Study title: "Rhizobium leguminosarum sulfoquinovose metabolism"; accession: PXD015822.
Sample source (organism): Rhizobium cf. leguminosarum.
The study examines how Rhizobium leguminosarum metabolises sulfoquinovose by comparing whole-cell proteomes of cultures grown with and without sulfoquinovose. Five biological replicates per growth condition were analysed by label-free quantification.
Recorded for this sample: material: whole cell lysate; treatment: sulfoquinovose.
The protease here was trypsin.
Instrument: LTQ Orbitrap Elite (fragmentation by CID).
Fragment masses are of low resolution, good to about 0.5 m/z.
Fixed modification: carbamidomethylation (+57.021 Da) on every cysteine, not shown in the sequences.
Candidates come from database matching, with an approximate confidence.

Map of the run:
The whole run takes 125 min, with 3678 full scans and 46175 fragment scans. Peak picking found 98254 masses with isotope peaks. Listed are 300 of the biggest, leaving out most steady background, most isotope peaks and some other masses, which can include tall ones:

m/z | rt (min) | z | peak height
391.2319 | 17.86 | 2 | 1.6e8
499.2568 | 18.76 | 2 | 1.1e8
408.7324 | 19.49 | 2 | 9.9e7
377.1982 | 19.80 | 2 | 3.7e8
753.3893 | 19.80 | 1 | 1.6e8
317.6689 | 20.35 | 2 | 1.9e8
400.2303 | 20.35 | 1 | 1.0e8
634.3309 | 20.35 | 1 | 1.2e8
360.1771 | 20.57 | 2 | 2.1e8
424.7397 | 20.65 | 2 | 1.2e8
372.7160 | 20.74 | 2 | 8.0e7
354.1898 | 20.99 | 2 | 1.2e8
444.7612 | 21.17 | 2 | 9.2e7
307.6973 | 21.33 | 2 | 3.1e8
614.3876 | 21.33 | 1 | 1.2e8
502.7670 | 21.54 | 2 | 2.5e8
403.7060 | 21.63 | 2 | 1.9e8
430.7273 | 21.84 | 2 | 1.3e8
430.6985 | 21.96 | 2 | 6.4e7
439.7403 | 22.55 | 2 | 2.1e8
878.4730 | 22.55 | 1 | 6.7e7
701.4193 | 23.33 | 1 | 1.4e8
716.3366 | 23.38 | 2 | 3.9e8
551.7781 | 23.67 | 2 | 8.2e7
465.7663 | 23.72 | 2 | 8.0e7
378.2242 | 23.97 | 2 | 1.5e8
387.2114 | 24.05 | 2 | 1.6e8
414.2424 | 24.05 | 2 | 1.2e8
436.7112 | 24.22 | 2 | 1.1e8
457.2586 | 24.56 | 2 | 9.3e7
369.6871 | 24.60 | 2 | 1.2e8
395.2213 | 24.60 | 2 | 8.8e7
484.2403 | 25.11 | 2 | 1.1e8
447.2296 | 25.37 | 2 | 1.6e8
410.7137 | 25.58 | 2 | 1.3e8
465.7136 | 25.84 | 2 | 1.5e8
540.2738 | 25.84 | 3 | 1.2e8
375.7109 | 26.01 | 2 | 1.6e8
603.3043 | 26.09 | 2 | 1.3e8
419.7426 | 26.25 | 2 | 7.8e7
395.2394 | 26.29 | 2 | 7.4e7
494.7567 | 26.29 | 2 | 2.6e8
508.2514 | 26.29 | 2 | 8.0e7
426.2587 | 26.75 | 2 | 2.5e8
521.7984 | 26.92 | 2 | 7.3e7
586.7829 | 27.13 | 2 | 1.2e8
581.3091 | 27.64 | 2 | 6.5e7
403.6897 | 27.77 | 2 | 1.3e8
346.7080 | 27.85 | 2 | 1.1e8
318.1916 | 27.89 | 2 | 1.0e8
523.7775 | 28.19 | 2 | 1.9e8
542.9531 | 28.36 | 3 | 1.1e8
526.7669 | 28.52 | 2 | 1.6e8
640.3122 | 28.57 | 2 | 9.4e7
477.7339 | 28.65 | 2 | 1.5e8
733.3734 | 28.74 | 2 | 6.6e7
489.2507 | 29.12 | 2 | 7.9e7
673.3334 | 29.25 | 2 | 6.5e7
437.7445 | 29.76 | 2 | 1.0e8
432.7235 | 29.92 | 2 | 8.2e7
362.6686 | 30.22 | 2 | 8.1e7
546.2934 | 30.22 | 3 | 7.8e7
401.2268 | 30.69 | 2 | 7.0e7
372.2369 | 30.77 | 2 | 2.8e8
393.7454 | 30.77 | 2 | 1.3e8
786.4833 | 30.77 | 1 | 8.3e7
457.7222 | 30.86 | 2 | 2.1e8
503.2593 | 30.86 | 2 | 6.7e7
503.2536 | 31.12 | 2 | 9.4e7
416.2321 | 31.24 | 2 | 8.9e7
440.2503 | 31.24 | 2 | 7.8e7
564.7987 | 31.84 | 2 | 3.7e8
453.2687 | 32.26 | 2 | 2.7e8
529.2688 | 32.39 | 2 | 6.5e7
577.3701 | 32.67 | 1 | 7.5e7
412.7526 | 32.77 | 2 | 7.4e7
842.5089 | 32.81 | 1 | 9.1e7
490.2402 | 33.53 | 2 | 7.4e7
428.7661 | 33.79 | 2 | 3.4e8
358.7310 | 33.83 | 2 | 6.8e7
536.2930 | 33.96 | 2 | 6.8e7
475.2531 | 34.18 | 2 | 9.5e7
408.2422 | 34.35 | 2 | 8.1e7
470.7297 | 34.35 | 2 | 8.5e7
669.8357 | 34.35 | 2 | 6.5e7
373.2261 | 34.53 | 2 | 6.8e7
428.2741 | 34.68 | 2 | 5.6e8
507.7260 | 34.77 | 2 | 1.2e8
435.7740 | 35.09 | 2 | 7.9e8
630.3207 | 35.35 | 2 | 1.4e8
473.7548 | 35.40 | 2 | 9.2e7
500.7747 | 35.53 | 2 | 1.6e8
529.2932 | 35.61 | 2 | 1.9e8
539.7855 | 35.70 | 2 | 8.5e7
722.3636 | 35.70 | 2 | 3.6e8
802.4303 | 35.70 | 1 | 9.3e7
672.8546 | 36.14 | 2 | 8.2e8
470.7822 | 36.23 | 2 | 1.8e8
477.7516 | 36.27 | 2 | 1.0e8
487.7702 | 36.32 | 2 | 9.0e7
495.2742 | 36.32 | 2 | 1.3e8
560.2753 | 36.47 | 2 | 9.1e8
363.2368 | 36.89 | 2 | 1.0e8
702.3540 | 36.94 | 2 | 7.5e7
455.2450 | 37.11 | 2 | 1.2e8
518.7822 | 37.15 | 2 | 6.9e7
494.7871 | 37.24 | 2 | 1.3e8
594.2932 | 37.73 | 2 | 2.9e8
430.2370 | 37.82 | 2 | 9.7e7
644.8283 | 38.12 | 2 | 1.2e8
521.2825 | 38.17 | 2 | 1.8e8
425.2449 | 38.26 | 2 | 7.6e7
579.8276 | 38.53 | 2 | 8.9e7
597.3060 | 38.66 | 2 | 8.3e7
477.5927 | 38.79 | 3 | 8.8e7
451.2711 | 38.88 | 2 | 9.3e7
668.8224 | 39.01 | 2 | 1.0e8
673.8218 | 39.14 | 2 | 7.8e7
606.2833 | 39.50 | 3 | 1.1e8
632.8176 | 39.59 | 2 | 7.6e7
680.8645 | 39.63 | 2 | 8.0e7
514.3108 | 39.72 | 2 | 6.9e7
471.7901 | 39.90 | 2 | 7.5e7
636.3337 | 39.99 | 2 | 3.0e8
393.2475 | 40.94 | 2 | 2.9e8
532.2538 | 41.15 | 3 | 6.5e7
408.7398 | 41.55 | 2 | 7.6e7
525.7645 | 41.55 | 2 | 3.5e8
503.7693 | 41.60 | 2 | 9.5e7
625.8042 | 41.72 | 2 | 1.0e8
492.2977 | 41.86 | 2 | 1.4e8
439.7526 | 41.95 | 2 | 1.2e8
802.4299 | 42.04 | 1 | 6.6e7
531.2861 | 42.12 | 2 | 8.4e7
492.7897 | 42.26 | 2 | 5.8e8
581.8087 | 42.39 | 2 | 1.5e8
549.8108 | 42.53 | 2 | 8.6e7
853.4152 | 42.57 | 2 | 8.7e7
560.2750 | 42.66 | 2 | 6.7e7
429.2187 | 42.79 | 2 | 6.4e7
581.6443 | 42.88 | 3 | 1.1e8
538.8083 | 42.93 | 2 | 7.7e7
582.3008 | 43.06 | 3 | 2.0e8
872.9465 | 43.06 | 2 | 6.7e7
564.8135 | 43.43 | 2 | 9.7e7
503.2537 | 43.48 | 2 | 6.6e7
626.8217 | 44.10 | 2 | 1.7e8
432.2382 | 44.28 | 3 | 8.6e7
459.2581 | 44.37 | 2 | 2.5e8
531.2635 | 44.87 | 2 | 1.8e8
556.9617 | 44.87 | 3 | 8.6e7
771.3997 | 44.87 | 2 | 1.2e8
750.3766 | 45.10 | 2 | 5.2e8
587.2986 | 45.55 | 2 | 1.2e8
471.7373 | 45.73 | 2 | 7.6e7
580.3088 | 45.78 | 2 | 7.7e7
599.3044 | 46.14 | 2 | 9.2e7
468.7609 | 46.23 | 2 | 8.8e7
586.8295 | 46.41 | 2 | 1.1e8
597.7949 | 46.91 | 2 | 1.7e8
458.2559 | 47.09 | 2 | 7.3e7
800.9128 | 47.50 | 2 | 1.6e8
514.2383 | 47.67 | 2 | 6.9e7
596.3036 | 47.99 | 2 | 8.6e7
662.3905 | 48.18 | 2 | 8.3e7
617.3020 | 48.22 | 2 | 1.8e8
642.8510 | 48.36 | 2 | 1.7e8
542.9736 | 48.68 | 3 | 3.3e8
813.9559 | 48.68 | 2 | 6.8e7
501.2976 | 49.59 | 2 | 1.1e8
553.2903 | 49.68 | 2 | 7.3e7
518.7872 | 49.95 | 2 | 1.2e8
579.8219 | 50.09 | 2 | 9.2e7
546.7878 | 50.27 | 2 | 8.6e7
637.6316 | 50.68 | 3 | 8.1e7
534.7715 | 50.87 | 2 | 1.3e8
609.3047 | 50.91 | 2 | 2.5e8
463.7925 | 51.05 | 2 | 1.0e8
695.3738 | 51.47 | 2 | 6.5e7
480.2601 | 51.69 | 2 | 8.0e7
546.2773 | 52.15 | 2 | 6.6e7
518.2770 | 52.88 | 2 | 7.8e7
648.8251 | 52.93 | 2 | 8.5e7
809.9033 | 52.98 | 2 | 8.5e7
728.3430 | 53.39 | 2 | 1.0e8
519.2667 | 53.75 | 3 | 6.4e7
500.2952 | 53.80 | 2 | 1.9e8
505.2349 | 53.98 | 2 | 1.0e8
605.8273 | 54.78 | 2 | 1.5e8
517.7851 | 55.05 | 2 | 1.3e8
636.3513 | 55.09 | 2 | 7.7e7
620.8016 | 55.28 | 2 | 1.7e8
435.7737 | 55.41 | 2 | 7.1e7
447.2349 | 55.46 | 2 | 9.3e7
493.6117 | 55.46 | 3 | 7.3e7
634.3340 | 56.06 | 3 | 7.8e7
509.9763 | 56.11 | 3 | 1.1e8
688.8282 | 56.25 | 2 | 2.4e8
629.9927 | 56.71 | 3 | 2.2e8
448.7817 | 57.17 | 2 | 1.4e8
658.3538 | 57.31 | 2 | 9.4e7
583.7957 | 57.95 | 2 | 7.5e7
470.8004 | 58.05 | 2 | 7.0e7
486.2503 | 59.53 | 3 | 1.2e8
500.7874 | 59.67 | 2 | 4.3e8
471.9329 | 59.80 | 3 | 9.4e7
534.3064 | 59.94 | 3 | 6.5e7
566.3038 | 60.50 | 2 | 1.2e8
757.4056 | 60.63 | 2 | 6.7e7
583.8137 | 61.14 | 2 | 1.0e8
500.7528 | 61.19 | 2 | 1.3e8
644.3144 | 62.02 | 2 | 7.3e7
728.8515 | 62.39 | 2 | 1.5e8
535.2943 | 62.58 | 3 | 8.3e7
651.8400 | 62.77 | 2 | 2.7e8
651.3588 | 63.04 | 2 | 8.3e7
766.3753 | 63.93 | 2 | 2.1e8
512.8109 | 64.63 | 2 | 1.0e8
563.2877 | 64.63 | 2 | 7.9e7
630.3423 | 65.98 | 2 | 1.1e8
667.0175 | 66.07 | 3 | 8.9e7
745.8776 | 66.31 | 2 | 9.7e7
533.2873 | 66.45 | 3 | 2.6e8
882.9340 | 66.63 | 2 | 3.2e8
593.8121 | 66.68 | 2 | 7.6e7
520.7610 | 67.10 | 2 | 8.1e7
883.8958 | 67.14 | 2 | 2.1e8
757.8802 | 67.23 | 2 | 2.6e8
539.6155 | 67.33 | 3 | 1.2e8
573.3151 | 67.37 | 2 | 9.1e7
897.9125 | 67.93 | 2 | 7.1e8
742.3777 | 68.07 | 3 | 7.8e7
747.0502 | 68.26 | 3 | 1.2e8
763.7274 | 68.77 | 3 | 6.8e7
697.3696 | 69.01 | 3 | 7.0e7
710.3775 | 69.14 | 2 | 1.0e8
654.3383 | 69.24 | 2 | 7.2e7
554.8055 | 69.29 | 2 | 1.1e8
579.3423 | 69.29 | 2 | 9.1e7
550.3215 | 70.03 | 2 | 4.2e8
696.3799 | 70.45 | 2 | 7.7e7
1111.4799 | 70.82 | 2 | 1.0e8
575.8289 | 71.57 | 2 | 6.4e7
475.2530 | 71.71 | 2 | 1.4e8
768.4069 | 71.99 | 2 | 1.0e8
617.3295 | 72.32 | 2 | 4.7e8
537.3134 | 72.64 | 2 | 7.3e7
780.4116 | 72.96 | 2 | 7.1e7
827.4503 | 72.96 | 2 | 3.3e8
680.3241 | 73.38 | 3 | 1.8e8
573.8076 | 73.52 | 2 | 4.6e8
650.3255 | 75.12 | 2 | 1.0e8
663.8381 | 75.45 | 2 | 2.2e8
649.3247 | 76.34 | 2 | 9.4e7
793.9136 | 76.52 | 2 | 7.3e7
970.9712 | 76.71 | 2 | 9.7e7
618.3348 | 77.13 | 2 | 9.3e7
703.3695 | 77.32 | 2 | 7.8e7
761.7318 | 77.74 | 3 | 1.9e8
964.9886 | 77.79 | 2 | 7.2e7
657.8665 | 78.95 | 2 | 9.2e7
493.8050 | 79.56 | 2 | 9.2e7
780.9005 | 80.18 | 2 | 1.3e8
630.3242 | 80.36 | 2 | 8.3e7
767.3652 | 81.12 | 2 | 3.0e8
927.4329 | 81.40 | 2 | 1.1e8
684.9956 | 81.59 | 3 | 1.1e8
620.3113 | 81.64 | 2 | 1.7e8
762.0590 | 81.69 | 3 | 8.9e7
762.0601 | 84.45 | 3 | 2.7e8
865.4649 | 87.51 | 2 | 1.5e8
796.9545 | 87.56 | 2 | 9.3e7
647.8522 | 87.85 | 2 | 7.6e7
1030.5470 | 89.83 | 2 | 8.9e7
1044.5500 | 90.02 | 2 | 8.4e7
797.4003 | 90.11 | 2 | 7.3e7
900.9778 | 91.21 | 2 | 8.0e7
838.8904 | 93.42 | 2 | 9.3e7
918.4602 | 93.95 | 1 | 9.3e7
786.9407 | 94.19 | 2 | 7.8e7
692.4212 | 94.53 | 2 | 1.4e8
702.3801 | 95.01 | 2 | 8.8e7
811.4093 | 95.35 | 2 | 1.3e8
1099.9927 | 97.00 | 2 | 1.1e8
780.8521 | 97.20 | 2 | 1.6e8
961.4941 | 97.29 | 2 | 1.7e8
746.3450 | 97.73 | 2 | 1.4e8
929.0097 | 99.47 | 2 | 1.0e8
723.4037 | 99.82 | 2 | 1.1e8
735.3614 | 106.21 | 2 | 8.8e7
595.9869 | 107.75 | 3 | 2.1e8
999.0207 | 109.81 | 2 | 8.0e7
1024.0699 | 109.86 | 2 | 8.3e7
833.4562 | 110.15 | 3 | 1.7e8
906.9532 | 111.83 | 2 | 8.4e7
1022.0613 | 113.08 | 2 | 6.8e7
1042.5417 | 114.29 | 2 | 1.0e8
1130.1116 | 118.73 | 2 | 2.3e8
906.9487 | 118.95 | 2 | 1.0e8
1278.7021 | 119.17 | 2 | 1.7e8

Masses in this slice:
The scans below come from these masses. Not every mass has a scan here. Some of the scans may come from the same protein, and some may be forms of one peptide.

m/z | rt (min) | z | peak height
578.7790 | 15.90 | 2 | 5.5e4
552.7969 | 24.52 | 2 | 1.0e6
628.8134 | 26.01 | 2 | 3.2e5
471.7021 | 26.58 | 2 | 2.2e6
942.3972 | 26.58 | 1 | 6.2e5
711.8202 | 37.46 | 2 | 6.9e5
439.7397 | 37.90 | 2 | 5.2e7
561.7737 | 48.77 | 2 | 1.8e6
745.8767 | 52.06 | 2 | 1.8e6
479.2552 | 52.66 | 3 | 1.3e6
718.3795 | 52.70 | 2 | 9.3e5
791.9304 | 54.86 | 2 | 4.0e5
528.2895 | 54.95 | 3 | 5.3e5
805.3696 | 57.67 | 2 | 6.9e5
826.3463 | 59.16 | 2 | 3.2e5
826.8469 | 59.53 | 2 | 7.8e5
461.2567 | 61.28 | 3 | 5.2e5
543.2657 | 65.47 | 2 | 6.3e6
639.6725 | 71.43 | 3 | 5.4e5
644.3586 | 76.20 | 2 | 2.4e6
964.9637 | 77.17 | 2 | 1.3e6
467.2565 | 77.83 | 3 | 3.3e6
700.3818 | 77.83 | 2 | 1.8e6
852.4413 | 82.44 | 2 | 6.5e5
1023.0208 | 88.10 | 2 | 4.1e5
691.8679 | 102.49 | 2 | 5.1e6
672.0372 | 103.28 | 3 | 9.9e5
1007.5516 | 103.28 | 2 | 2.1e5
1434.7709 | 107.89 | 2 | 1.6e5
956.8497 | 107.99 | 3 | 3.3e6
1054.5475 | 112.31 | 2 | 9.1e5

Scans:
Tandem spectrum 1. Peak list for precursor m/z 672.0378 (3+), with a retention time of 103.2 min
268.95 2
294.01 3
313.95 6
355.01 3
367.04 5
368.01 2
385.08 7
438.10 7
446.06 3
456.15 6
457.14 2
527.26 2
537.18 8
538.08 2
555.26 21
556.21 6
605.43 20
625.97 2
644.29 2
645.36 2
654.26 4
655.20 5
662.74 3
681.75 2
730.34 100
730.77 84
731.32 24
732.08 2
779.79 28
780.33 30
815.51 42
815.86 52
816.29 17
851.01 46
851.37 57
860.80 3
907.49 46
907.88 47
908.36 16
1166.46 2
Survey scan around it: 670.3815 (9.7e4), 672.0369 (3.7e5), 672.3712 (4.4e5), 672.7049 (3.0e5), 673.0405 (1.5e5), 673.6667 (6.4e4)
Suggested sequence: SLLAAVPFPDLDRPLDFK 90%
Protein: ABC transporter ATP-binding protein (HLI17_00500, A0A7Y2QZW6, Rhizobium laguerreae)
Peak assignments:
y2	294.01
b3	313.95
b4-18	367.04
b4	385.08
b5-18	438.10
b5	456.15
b5+i	457.14
a6	527.26
b6-18	537.18
b6-18+i	538.08
b6	555.26
b6+i	556.21
y16(3+)	605.43
y12(2+)	730.34
y13(2+)	780.33
y14(2+)	815.86
y15(2+)	851.37
b16(2+)	860.80
y16(2+)	907.88

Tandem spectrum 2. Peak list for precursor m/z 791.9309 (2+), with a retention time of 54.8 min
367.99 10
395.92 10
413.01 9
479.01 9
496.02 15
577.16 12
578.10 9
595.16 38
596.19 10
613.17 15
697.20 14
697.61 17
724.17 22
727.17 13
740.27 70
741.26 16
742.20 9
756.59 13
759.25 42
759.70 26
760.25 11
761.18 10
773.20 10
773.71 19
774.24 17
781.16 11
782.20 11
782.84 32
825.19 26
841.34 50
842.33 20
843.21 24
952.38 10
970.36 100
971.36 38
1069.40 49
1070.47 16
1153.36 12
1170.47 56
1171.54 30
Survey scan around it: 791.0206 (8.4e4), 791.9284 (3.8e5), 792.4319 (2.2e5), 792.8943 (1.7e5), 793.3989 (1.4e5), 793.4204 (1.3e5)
Suggested sequence: GGQGLTVETPAAAAAIR 90%
Protein: Tetratricopeptide repeat protein (HLI17_29330, A0A7Y2RAN7, Rhizobium laguerreae)
Peak assignments:
b5	413.01
b6-18	496.02
b7-18	595.16
b7	613.17
b8-18	724.17
y8	740.27
y8+i	741.26
parent-18(2+)	782.84
b9-18	825.19
y9	841.34
y9+i	842.33
b9	843.21
y10-18	952.38
y10	970.36
y10+i	971.36
y11	1069.40
y11+i	1070.47
b13	1153.36
y12	1170.47
y12+i	1171.54

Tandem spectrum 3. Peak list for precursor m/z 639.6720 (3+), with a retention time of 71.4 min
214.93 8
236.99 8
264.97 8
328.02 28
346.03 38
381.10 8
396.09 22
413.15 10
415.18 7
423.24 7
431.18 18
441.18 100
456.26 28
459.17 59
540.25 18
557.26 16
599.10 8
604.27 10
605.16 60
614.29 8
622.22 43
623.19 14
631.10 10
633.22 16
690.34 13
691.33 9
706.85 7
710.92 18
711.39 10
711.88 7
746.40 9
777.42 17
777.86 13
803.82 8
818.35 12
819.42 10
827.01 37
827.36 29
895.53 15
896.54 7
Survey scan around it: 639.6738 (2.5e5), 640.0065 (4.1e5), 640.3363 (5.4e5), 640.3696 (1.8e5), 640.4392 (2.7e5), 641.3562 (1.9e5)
Suggested sequence: TYVAALN[Deamidated]HDIGAGPLTFR 50% / anything else 50%
Protein: Tetratricopeptide repeat protein (HLI17_29330, A0A7Y2RAN7, Rhizobium laguerreae), if the peptide is right
Peak assignments:
a2	236.99
b2	264.97
b3-18 or y6(2+)	346.03
y7(2+)	381.10
y3	423.24
b12-18(2+)	605.16
b12(2+)	614.29
y5	633.22
y6	690.34
y13(2+)	706.85
y15(2+)	777.42
y8	818.35
y16(2+)	827.01

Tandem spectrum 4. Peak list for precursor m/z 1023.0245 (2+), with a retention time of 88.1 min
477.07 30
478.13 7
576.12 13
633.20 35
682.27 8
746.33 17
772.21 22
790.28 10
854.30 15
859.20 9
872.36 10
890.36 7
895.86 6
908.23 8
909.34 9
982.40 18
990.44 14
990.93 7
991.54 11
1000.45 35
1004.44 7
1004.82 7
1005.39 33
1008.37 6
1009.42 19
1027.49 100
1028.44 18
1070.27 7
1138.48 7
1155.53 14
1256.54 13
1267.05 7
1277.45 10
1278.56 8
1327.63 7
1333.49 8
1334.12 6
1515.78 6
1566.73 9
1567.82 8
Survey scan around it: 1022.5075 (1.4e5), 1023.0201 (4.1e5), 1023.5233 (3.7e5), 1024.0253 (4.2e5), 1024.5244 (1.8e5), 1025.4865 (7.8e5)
Suggested sequence: VSVISTMATQPPMIADDLR 60% / anything else 40%
Protein: NYN domain-containing protein (A4A59_17575, A0A154IJ78, Rhizobium leguminosarum), if the peptide is right
Peak assignments:
b9-18	872.36
b9	890.36
a10	990.44
b10-18	1000.45
y9-18	1009.42
y9	1027.49
y9+i	1028.44
y10-17	1138.48
y10	1155.53
y11	1256.54
y12	1327.63

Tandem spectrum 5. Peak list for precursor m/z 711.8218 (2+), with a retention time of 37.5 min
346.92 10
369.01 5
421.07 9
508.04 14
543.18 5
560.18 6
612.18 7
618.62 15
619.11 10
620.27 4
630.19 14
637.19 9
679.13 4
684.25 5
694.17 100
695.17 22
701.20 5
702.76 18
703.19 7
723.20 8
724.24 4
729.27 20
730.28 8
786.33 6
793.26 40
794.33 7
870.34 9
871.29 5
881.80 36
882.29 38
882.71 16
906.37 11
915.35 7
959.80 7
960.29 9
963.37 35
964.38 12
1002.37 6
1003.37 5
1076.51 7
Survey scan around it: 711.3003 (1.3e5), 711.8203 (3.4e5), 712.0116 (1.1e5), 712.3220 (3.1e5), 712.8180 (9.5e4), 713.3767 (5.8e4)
Suggested sequence: GECLGLVGESGCGK 99%
Protein: ABC transporter ATP-binding protein (HLI17_00500, A0A7Y2QZW6, Rhizobium laguerreae)
Peak assignments:
b3	346.92
y4	421.07
y5	508.04
b6-18	612.18
y12(2+)	618.62
y6-18	619.11
y6-18+i	620.27
b6	630.19
y6	637.19
y7	694.17
y7+i	695.17
a7	701.20
parent-18(2+)	702.76
b7	729.27
b7+i	730.28
b8	786.33
y8	793.26
y8+i	794.33
y9	906.37
b9	915.35
y10	963.37
y10+i	964.38
b10	1002.37
b10+i	1003.37
y11	1076.51

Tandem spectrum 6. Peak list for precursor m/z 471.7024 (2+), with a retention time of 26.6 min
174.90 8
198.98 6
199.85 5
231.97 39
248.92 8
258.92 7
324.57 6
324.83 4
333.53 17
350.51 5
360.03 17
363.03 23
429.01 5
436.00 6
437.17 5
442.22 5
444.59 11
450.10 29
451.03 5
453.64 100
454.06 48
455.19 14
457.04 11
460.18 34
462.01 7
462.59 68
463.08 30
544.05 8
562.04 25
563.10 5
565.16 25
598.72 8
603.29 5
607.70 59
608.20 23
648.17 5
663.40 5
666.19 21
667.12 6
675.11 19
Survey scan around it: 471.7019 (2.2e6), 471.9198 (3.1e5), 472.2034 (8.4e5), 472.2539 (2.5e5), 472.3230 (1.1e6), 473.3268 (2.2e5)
Suggested sequence: EFTDSMGR 95%
Protein: NYN domain-containing protein (A4A59_17575, A0A154IJ78, Rhizobium leguminosarum)
Peak assignments:
y1	174.90
y2	231.97
a2	248.92
b2-18	258.92
y6(2+)	333.53
b3-18	360.03
y3	363.03
y4	450.10
y4+i	451.03
parent-18(2+)	462.59
b5-18	562.04
b5-18+i	563.10
y5	565.16
y6-18	648.17
y6	666.19
y6+i	667.12

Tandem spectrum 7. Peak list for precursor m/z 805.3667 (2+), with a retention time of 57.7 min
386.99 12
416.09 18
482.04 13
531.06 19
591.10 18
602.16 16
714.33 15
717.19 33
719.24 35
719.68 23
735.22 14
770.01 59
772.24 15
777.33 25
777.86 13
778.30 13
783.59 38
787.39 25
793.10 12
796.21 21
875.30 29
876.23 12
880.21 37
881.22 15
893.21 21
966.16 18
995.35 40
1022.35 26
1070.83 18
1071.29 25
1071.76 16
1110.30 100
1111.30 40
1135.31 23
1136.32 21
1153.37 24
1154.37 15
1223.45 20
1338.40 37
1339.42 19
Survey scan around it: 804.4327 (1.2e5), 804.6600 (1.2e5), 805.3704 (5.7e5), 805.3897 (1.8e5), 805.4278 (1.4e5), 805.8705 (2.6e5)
Suggested sequence: TAVDIDDYDADGAIR 99%
Protein: Tetratricopeptide repeat protein (HLI17_29330, A0A7Y2RAN7, Rhizobium laguerreae)
Peak assignments:
b4	386.99
y4	416.09
b5-18	482.04
y5	531.06
y6	602.16
y7	717.19
y13(2+)	719.24
parent-18(2+)	796.21
b8-18	875.30
b8-18+i	876.23
y8	880.21
y8+i	881.22
b8	893.21
y9	995.35
y10	1110.30
y10+i	1111.30
y11	1223.45
y12	1338.40
y12+i	1339.42

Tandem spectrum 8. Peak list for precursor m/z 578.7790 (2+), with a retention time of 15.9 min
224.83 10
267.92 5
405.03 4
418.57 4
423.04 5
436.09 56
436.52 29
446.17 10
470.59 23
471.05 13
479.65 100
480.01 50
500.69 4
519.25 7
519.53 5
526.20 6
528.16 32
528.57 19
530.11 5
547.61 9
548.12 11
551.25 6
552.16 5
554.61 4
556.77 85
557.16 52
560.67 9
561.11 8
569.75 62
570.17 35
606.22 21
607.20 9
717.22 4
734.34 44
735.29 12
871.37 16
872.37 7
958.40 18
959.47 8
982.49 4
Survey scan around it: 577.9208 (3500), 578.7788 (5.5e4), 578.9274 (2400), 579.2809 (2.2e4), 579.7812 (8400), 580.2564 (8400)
Suggested sequence: TPSHQCGTIR 99%
Protein: GMC family oxidoreductase (A4A59_03720, A0A154I9P7, Rhizobium leguminosarum)
Peak assignments:
b4-18	405.03
b4	423.04
y7(2+)	436.09
y4	446.17
y8(2+)	479.65
y9-18(2+)	519.25
y9(2+)	528.16
b5	551.25
parent-18(2+)	569.75
y5	606.22
y5+i	607.20
y6-17	717.22
y6	734.34
y6+i	735.29
y7	871.37
y7+i	872.37
y8	958.40
y8+i	959.47
b9	982.49

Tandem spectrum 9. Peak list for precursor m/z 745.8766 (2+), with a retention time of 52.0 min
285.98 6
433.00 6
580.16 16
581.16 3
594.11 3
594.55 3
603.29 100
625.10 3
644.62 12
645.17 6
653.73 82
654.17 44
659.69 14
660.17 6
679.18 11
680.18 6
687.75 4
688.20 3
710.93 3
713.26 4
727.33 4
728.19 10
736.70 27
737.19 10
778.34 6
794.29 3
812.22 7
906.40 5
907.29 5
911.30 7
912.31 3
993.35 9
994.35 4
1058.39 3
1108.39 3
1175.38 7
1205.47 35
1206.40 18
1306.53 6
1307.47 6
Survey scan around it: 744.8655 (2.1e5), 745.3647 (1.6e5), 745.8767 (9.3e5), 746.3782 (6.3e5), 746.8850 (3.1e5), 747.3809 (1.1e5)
Suggested sequence: AITPDSGAVVFNDGK 99%
Protein: ABC transporter ATP-binding protein (HLI17_00500, A0A7Y2QZW6, Rhizobium laguerreae)
Peak assignments:
b3	285.98
y4	433.00
y5	580.16
y5+i	581.16
y12-18(2+)	594.11
y12(2+)	603.29
b7-17	625.10
y13-18(2+)	644.62
y13(2+)	653.73
y6	679.18
y6+i	680.18
b8	713.26
parent-18(2+)	736.70
y7	778.34
b9-18	794.29
b9	812.22
y9	906.40
b10	911.30
b10+i	912.31
y10	993.35
y10+i	994.35
b11	1058.39
y11	1108.39
y12	1205.47
y12+i	1206.40
y13	1306.53
y13+i	1307.47

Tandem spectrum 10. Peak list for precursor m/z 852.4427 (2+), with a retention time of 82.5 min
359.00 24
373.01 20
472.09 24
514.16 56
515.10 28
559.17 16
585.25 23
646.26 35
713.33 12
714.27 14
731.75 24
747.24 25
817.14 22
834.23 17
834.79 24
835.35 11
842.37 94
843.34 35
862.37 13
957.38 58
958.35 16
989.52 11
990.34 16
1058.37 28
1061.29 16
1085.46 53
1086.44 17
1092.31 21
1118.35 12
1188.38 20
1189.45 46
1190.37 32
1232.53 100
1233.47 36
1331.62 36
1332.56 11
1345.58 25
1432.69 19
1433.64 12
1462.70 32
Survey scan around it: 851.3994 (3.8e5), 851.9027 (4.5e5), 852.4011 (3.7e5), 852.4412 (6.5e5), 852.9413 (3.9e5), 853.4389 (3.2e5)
Suggested sequence: IQMVFQDPVSSLSPR 99%
Protein: ABC transporter ATP-binding protein (HLI17_00500, A0A7Y2QZW6, Rhizobium laguerreae)
Peak assignments:
y3	359.00
b3	373.01
y4 or b4	472.09
y5	559.17
y6	646.26
y13(2+)	731.75
b6	747.24
y8	842.37
b7	862.37
y9	957.38
y9+i	958.35
b9	1058.37
y10	1085.46
y10+i	1086.44
y11	1232.53
y11+i	1233.47
y12	1331.62
y12+i	1332.56
b12	1345.58
b13	1432.69
b13+i	1433.64
y13	1462.70

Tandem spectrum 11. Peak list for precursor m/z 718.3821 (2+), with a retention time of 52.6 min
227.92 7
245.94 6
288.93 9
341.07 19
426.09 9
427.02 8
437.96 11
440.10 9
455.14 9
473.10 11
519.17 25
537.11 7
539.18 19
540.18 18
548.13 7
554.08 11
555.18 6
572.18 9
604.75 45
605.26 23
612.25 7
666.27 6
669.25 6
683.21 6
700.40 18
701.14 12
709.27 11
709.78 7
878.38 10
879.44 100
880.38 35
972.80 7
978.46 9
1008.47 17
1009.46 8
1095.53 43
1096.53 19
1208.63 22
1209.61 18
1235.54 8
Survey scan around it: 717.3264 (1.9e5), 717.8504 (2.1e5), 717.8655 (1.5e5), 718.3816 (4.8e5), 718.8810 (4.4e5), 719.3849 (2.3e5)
Suggested sequence: NILSEPLEIHDR 99%
Protein: ABC transporter ATP-binding protein (HLI17_00500, A0A7Y2QZW6, Rhizobium laguerreae)
Peak assignments:
b3	341.07
y7(2+)	440.10
b5-18	539.18
y9(2+)	548.13
y10(2+)	604.75
y5	669.25
parent-18(2+)	709.27
b8-18	878.38
y7	879.44
y7+i	880.38
y8	1008.47
y9	1095.53
y9+i	1096.53
y10	1208.63
y10+i	1209.61

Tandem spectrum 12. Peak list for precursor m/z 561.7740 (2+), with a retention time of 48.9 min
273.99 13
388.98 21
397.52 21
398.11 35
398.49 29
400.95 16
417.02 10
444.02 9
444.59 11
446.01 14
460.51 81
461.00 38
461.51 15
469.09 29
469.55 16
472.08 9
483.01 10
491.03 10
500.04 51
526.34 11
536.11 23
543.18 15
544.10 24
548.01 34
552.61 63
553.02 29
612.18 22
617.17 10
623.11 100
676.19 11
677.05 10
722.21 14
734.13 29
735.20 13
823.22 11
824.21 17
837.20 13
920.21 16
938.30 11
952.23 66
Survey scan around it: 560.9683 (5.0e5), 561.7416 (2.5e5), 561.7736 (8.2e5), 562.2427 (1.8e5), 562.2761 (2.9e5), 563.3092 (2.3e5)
Suggested sequence: AVDDVSFDVR 99%
Protein: ABC transporter ATP-binding protein (HLI17_00500, A0A7Y2QZW6, Rhizobium laguerreae)
Peak assignments:
y2	273.99
y3	388.98
b4	400.95
a5	472.08
b5	500.04
y9(2+)	526.34
y4	536.11
parent-18(2+)	552.61
y5	623.11
y6	722.21
b7	734.13
b7+i	735.20
y7	837.20
a9	920.21
y8	952.23

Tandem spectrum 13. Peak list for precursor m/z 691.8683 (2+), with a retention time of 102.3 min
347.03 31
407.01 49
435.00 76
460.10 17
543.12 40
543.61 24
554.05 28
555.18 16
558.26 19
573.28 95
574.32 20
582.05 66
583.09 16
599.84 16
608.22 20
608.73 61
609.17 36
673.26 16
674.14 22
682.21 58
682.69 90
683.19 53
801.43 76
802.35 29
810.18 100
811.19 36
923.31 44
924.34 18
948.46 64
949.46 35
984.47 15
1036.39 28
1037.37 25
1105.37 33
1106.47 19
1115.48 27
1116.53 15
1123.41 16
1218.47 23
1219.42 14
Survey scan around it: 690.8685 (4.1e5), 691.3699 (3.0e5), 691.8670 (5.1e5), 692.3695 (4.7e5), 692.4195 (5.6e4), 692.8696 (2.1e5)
Suggested sequence: [Gln->pyro-Glu]-QADHFIDLLSLK 99%
Protein: NYN domain-containing protein (A4A59_17575, A0A154IJ78, Rhizobium leguminosarum)
Peak assignments:
y3	347.03
b4	435.00
y4	460.10
y9(2+)	543.12
a5	554.05
y5	573.28
y5+i	574.32
b5	582.05
b5+i	583.09
parent-18(2+)	682.69
y7	801.43
y7+i	802.35
b7	810.18
b7+i	811.19
b8	923.31
b8+i	924.34
y8	948.46
y8+i	949.46
b9	1036.39
b10-18	1105.37
b10-18+i	1106.47
b10	1123.41
b11-18	1218.47
b11-18+i	1219.42

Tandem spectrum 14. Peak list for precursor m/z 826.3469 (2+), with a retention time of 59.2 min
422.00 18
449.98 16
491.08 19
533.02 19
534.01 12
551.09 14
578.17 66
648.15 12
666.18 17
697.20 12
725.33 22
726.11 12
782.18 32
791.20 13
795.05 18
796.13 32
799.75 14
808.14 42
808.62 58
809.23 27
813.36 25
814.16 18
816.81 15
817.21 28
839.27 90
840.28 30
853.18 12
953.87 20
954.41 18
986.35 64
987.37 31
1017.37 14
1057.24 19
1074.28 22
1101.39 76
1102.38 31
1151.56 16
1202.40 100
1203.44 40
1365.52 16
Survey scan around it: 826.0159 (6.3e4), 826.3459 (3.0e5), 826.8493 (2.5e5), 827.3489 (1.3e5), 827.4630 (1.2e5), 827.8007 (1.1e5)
Suggested sequence: DGNYTDFGGFSTENK 99%
Protein: Tetratricopeptide repeat protein (HLI17_29330, A0A7Y2RAN7, Rhizobium laguerreae)
Peak assignments:
a4	422.00
b4	449.98
y4	491.08
b5-18	533.02
b5	551.09
y5	578.17
b6-18	648.15
b6	666.18
y6	725.33
y7	782.18
b7-17	796.13
parent-18(2+)	817.21
y8	839.27
y8+i	840.28
b8-17	853.18
y9	986.35
y9+i	987.37
b10-17	1057.24
b10	1074.28
y10	1101.39
y10+i	1102.38
y11	1202.40
y11+i	1203.44
y12	1365.52

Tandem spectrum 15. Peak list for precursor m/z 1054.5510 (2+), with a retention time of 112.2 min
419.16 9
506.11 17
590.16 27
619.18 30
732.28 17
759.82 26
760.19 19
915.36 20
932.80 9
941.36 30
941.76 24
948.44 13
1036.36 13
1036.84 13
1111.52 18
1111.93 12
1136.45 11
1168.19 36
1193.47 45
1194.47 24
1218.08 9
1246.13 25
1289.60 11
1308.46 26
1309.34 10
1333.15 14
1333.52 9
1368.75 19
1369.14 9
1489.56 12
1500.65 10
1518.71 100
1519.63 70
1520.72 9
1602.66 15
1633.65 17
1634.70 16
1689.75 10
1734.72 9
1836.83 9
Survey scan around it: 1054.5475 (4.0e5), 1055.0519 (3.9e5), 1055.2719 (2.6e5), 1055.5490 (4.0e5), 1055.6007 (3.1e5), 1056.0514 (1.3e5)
Suggested sequence: ILFTDPLDGSTTDILSFPR 99%
Protein: ABC transporter ATP-binding protein (HLI17_00500, A0A7Y2QZW6, Rhizobium laguerreae)
Peak assignments:
y3	419.16
y4	506.11
b5	590.16
y5	619.18
y6	732.28
y14(2+)	759.82
b8	915.36
y17(2+)	941.36
y8	948.44
y10	1136.45
y11	1193.47
y11+i	1194.47
y12	1308.46
y12+i	1309.34
b14	1489.56
y14-18	1500.65
y14	1518.71
y14+i	1519.63
b15	1602.66
y15	1633.65
y15+i	1634.70
b16	1689.75
y16	1734.72
b17	1836.83

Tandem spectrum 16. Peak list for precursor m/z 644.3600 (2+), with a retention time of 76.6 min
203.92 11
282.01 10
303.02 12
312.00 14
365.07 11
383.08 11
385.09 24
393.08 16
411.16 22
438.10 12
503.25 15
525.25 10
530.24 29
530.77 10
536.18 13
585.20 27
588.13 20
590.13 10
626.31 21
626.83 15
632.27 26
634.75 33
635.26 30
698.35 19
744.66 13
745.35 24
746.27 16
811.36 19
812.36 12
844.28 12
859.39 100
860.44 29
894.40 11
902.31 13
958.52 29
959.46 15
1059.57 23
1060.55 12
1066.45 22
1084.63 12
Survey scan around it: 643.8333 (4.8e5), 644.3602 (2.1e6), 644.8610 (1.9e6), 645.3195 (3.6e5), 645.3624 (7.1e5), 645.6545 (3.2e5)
Suggested sequence: EVTVNLESLVGK 99%
Protein: ABC transporter ATP-binding protein (HLI17_00500, A0A7Y2QZW6, Rhizobium laguerreae)
Peak assignments:
y2	203.92
y3	303.02
b3-18	312.00
b4-18	411.16
y5	503.25
b5-18	525.25
y10(2+)	530.24
y6	632.27
parent-18(2+)	635.26
y7	745.35
y8	859.39
y8+i	860.44
y9	958.52
y9+i	959.46
y10	1059.57
y10+i	1060.55
b10-18	1066.45
b10	1084.63

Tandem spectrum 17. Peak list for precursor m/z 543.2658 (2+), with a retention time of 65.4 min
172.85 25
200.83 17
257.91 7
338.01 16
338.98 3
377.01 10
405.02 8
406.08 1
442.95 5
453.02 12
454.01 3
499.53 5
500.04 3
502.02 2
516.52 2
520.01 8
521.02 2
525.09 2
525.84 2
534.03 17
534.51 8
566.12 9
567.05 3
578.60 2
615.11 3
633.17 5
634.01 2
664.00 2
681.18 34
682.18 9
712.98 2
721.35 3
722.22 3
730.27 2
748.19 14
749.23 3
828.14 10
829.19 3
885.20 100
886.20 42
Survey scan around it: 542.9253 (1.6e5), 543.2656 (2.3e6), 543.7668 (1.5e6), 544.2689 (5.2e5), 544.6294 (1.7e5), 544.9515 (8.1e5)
Suggested sequence: SLGFDIDYR 99%
Protein: NYN domain-containing protein (A4A59_17575, A0A154IJ78, Rhizobium leguminosarum)
Peak assignments:
a2	172.85
b2	200.83
b3	257.91
y2	338.01
a4	377.01
b4	405.02
b4+i	406.08
y7(2+)	442.95
y3	453.02
y3+i	454.01
y8(2+)	499.53
b5-18	502.02
b5	520.01
b5+i	521.02
parent-18(2+)	534.03
y4	566.12
y4+i	567.05
b6-18	615.11
b6	633.17
b6+i	634.01
y5	681.18
y5+i	682.18
b7	748.19
b7+i	749.23
y6	828.14
y6+i	829.19
y7	885.20
y7+i	886.20

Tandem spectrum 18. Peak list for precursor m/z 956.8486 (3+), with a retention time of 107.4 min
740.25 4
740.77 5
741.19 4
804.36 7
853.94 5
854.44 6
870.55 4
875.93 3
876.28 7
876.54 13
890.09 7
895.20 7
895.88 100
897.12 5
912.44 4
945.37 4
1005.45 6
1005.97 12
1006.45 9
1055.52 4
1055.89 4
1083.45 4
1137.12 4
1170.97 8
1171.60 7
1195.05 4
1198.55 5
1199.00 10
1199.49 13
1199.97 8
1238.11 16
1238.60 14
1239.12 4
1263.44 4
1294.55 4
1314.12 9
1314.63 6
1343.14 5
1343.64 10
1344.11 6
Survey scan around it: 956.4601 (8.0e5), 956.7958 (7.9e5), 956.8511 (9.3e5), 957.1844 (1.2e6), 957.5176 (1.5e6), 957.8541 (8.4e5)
Suggested sequence: LAPISDYVTSDVKPWLNDPAIIEAIK 90%
Protein: Uncharacterized protein (A4U53_18830, A0A179BVC9, Rhizobium leguminosarum)
Peak assignments:
y15(2+)	853.94
y8	854.44
y24(3+)	895.88
y18(2+)	1005.97
y22(2+)	1238.11

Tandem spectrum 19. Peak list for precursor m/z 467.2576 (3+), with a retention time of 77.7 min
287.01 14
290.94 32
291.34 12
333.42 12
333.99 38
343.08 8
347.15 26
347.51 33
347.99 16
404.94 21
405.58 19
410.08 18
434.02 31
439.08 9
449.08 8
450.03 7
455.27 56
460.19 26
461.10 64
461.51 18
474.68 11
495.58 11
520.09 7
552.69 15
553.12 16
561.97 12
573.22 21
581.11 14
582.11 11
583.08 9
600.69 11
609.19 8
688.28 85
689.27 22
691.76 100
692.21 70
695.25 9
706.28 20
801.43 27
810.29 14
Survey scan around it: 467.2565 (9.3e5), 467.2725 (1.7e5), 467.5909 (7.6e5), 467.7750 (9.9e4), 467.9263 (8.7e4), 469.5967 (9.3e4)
Against scan 13, the neutral mass is about 17.03 Da heavier. Shared peaks include that scan's y3, y4, y5 and y7.
Suggested sequence: QADHFIDLLSLK 99%
Protein: NYN domain-containing protein (A4A59_17575, A0A154IJ78, Rhizobium leguminosarum)
Peak assignments:
a3	287.01
y3	347.15
y4	460.19
parent-18(3+)	461.10
y8(2+)	474.68
y5	573.22
b5-18	581.11
y10(2+)	600.69
y6	688.28
y6+i	689.27
y7	801.43

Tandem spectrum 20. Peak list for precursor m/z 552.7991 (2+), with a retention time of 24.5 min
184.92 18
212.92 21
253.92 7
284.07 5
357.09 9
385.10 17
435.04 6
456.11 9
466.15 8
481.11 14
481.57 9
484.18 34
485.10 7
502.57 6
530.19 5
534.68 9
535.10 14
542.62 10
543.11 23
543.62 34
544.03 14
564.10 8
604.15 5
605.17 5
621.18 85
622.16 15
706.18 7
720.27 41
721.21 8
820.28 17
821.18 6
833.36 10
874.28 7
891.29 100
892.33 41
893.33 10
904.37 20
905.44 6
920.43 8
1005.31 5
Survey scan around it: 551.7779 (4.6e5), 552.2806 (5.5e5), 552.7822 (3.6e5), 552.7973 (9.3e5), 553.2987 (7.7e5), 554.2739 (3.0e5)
Suggested sequence: VTALVGESGSGK 95%
Protein: ABC transporter ATP-binding protein (HLI17_00500, A0A7Y2QZW6, Rhizobium laguerreae)
Peak assignments:
b3-18	253.92
a4	357.09
b4	385.10
y5	435.04
b5-18	466.15
b5	484.18
b5+i	485.10
parent-18(2+)	543.62
y6	564.10
y7-17	604.15
y7	621.18
y7+i	622.16
y8	720.27
y8+i	721.21
y9	833.36
y10	904.37
y10+i	905.44
y11	1005.31

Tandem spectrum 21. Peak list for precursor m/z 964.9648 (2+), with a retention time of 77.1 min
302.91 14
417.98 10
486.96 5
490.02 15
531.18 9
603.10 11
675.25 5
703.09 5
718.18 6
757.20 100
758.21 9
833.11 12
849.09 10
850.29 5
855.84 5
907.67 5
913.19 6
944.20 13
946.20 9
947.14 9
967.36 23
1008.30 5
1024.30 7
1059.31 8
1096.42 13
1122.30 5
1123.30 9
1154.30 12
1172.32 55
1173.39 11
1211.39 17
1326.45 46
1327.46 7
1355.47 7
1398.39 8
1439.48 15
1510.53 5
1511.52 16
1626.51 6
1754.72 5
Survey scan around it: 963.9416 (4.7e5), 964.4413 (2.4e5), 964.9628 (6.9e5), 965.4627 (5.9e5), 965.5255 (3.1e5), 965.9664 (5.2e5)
Suggested sequence: AFEAAIDDEPLPEIDQR 99%
Protein: Peptide transporter (BMW22_02710, A0A1L3ZG20, Rhizobium leguminosarum)
Peak assignments:
y2	302.91
y3	417.98
b5	490.02
y4	531.18
b6	603.10
b7	718.18
y6	757.20
y6+i	758.21
b8	833.11
y15(2+)	855.84
b9-18	944.20
y8	967.36
b10	1059.31
y9	1096.42
b11-18	1154.30
b11	1172.32
b11+i	1173.39
y10	1211.39
y11	1326.45
y11+i	1327.46
b13	1398.39
y12	1439.48
y13	1510.53
b14	1511.52
b15	1626.51
b16	1754.72

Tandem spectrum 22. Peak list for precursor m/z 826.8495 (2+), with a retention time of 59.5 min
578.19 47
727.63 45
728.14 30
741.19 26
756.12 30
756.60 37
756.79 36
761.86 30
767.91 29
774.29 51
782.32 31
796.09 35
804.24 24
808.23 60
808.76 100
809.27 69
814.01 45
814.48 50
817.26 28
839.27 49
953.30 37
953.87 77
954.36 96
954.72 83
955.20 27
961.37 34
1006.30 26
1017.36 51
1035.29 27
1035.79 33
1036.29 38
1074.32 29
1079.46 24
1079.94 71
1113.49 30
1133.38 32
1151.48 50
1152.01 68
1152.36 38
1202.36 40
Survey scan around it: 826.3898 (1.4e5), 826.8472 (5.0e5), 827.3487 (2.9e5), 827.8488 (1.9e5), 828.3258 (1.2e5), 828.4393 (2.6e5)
Suggested sequence: DGNYTDFGGFSTENK via the M+1 peak 75% / anything else 25%
Protein: Tetratricopeptide repeat protein (HLI17_29330, A0A7Y2RAN7, Rhizobium laguerreae), if the peptide is right
Peak assignments:
y5	578.19
y7	782.32
parent-18(2+)	817.26
y8	839.27
b10	1074.32
y11	1202.36

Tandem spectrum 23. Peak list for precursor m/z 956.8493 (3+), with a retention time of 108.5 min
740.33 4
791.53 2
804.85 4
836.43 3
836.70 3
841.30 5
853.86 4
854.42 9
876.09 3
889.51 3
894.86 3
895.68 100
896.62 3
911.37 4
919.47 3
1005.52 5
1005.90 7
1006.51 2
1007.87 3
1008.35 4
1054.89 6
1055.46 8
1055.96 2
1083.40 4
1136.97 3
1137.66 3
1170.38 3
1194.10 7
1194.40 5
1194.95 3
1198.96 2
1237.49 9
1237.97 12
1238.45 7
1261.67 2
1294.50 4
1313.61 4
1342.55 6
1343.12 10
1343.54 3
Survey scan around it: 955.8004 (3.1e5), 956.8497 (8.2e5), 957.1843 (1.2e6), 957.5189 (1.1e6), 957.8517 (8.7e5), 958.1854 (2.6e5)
Same precursor as scan 18. Shared peaks include scan 18's y18(2+), y22(2+) and y24(3+).
Suggested sequence: LAPISDYVTSDVKPWLNDPAIIEAIK 99%
Protein: Uncharacterized protein (A4U53_18830, A0A179BVC9, Rhizobium leguminosarum)
Peak assignments:
y8 or y15(2+)	854.42
y24(3+)	895.68
y18(2+)	1005.52
y21(2+)	1194.10
y22(2+)	1237.97
b12	1261.67
y24(2+)	1343.12

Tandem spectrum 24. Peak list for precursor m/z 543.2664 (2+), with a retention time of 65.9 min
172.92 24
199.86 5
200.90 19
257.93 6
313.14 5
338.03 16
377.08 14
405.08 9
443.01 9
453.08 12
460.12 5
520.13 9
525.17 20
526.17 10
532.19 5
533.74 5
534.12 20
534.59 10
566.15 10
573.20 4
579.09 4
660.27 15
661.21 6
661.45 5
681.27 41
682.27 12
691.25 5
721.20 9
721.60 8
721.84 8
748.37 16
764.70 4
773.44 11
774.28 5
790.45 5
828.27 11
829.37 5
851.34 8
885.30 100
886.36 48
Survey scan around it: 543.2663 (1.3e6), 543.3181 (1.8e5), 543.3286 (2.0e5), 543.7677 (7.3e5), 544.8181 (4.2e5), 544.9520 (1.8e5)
The same precursor as scan 17. The peaks in common include that scan's b7, y2, y3, y4, y5, y6, y7 and y7(2+).
Suggested sequence: SLGFDIDYR 99%
Protein: NYN domain-containing protein (A4A59_17575, A0A154IJ78, Rhizobium leguminosarum)
Peak assignments:
a2	172.92
b2	200.90
b3	257.93
y2	338.03
a4	377.08
b4	405.08
y7(2+)	443.01
y3	453.08
b5	520.13
parent-18(2+)	534.12
y4	566.15
y5	681.27
y5+i	682.27
b7	748.37
y6	828.27
y6+i	829.37
y7	885.30
y7+i	886.36

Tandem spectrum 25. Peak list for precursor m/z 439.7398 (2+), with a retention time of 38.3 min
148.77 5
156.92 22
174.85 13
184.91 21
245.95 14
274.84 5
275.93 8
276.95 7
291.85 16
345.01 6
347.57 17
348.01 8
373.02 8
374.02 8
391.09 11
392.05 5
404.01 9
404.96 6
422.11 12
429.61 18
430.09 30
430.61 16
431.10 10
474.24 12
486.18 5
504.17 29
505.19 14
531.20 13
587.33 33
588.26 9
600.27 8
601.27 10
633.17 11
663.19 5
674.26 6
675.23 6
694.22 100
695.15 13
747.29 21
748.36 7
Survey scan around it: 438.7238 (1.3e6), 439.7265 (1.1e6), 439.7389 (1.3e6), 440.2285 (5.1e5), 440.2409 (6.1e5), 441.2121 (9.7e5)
Suggested sequence: YILDQAR 25% / YIASPTAR 20% / anything else 55%
The fragments do not clearly separate these candidates.
Peak assignments for the first candidate:
y1-18	156.92
y1	174.85
y2	245.95
b5	633.17

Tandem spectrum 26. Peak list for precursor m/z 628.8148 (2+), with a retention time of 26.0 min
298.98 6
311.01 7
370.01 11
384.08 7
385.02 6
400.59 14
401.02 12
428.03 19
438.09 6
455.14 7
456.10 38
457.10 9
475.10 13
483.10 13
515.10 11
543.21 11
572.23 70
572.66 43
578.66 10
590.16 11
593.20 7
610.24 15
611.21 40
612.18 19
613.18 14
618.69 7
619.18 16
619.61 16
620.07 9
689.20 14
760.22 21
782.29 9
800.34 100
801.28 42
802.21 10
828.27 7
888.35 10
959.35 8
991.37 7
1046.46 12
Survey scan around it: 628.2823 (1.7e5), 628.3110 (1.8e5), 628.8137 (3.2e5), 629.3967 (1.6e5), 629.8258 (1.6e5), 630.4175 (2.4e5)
Suggested sequence: IPSAQAVDNADR 99%
Protein: Tetratricopeptide repeat protein (HLI17_29330, A0A7Y2RAN7, Rhizobium laguerreae)
Peak assignments:
y4	475.10
y11(2+)	572.23
y5	590.16
parent-18(2+)	619.61
y6	689.20
y7	760.22
b8	782.29
y8	888.35
y9	959.35
y10	1046.46

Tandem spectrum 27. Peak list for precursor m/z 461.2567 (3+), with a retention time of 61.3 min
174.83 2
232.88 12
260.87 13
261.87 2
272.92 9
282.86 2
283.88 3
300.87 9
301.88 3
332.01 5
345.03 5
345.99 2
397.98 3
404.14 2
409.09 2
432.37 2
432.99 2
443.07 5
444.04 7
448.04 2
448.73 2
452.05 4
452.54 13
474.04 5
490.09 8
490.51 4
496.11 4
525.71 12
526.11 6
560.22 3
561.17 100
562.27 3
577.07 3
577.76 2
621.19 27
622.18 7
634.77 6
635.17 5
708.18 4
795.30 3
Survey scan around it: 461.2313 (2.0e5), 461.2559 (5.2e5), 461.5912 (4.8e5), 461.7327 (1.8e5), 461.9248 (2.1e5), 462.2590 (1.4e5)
Suggested sequence: LFAAALPHLDASR 99%
Protein: Tetratricopeptide repeat protein (HLI17_29330, A0A7Y2RAN7, Rhizobium laguerreae)
Peak assignments:
y1	174.83
a2	232.88
b2	260.87
b3	332.01
y4	448.04
b5	474.04
y9(2+)	490.09
y10(2+) or b10(2+)	525.71
y5 or y11(2+)	561.17
y12(2+)	634.77
y7	795.30

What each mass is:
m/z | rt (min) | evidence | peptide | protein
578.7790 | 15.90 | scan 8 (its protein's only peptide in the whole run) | TPSHQCGTIR | GMC family oxidoreductase (A0A154I9P7) (rests on one peptide)
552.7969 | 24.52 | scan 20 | VTALVGESGSGK | ABC transporter ATP-binding protein (A0A7Y2QZW6)
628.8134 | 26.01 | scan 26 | IPSAQAVDNADR | Tetratricopeptide repeat protein (A0A7Y2RAN7)
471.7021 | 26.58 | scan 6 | EFTDSMGR | NYN domain-containing protein (A0A154IJ78)
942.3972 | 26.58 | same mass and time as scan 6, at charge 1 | EFTDSMGR | NYN domain-containing protein (A0A154IJ78)
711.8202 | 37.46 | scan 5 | GECLGLVGESGCGK | ABC transporter ATP-binding protein (A0A7Y2QZW6)
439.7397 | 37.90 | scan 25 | YILDQAR (only a guess) | -
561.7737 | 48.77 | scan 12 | AVDDVSFDVR | ABC transporter ATP-binding protein (A0A7Y2QZW6)
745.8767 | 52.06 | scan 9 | AITPDSGAVVFNDGK | ABC transporter ATP-binding protein (A0A7Y2QZW6)
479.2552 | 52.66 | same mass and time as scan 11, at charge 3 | NILSEPLEIHDR | ABC transporter ATP-binding protein (A0A7Y2QZW6)
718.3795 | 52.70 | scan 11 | NILSEPLEIHDR | ABC transporter ATP-binding protein (A0A7Y2QZW6)
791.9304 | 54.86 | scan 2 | GGQGLTVETPAAAAAIR | Tetratricopeptide repeat protein (A0A7Y2RAN7)
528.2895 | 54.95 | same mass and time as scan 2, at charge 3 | GGQGLTVETPAAAAAIR | Tetratricopeptide repeat protein (A0A7Y2RAN7)
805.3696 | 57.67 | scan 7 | TAVDIDDYDADGAIR | Tetratricopeptide repeat protein (A0A7Y2RAN7)
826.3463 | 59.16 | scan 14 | DGNYTDFGGFSTENK | Tetratricopeptide repeat protein (A0A7Y2RAN7)
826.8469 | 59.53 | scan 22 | DGNYTDFGGFSTENK via the M+1 peak (uncertain) | Tetratricopeptide repeat protein (A0A7Y2RAN7), if the peptide is right
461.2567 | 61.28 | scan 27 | LFAAALPHLDASR | Tetratricopeptide repeat protein (A0A7Y2RAN7)
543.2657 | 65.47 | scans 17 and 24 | SLGFDIDYR | NYN domain-containing protein (A0A154IJ78)
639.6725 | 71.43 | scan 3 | TYVAALN[Deamidated]HDIGAGPLTFR (only a guess) | Tetratricopeptide repeat protein (A0A7Y2RAN7), if the peptide is right
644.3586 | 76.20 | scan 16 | EVTVNLESLVGK | ABC transporter ATP-binding protein (A0A7Y2QZW6)
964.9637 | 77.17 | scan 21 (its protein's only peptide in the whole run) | AFEAAIDDEPLPEIDQR | Peptide transporter (A0A1L3ZG20) (rests on one peptide)
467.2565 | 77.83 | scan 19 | QADHFIDLLSLK | NYN domain-containing protein (A0A154IJ78)
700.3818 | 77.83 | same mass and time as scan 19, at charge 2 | QADHFIDLLSLK | NYN domain-containing protein (A0A154IJ78)
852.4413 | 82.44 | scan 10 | IQMVFQDPVSSLSPR | ABC transporter ATP-binding protein (A0A7Y2QZW6)
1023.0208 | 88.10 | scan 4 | VSVISTMATQPPMIADDLR (uncertain) | NYN domain-containing protein (A0A154IJ78), if the peptide is right
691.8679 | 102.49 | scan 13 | [Gln->pyro-Glu]-QADHFIDLLSLK | NYN domain-containing protein (A0A154IJ78)
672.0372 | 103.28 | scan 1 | SLLAAVPFPDLDRPLDFK | ABC transporter ATP-binding protein (A0A7Y2QZW6)
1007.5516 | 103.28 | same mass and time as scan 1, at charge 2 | SLLAAVPFPDLDRPLDFK | ABC transporter ATP-binding protein (A0A7Y2QZW6)
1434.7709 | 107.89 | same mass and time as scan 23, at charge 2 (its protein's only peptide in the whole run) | LAPISDYVTSDVKPWLNDPAIIEAIK | Uncharacterized protein (A0A179BVC9) (rests on one peptide)
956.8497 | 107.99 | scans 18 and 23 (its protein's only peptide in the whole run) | LAPISDYVTSDVKPWLNDPAIIEAIK | Uncharacterized protein (A0A179BVC9) (rests on one peptide)
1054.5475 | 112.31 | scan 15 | ILFTDPLDGSTTDILSFPR | ABC transporter ATP-binding protein (A0A7Y2QZW6)

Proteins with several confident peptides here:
- Scans 1, 5, 9, 10, 11, 12, 15, 16 and 20: 9 peptides of ABC transporter ATP-binding protein (HLI17_00500, A0A7Y2QZW6, Rhizobium laguerreae). These scans cover residues 39-50, 71-89, 284-295, 335-344, 346-359, 369-383, 403-417, 422-433 and 562-579 of its 629 residues.
- Scans 2, 7, 14, 26 and 27: 5 peptides of Tetratricopeptide repeat protein (HLI17_29330, A0A7Y2RAN7, Rhizobium laguerreae). These scans cover residues 125-141, 301-313, 565-576, 589-603 and 770-784 of its 1257 residues. Scans 3 and 22 may belong here too.
- Scans 6, 13, 17, 19 and 24: 3 peptides of NYN domain-containing protein (A4A59_17575, A0A154IJ78, Rhizobium leguminosarum). These scans cover residues 23-31, 82-89 and 157-168 of its 193 residues. Scan 4 may belong here too.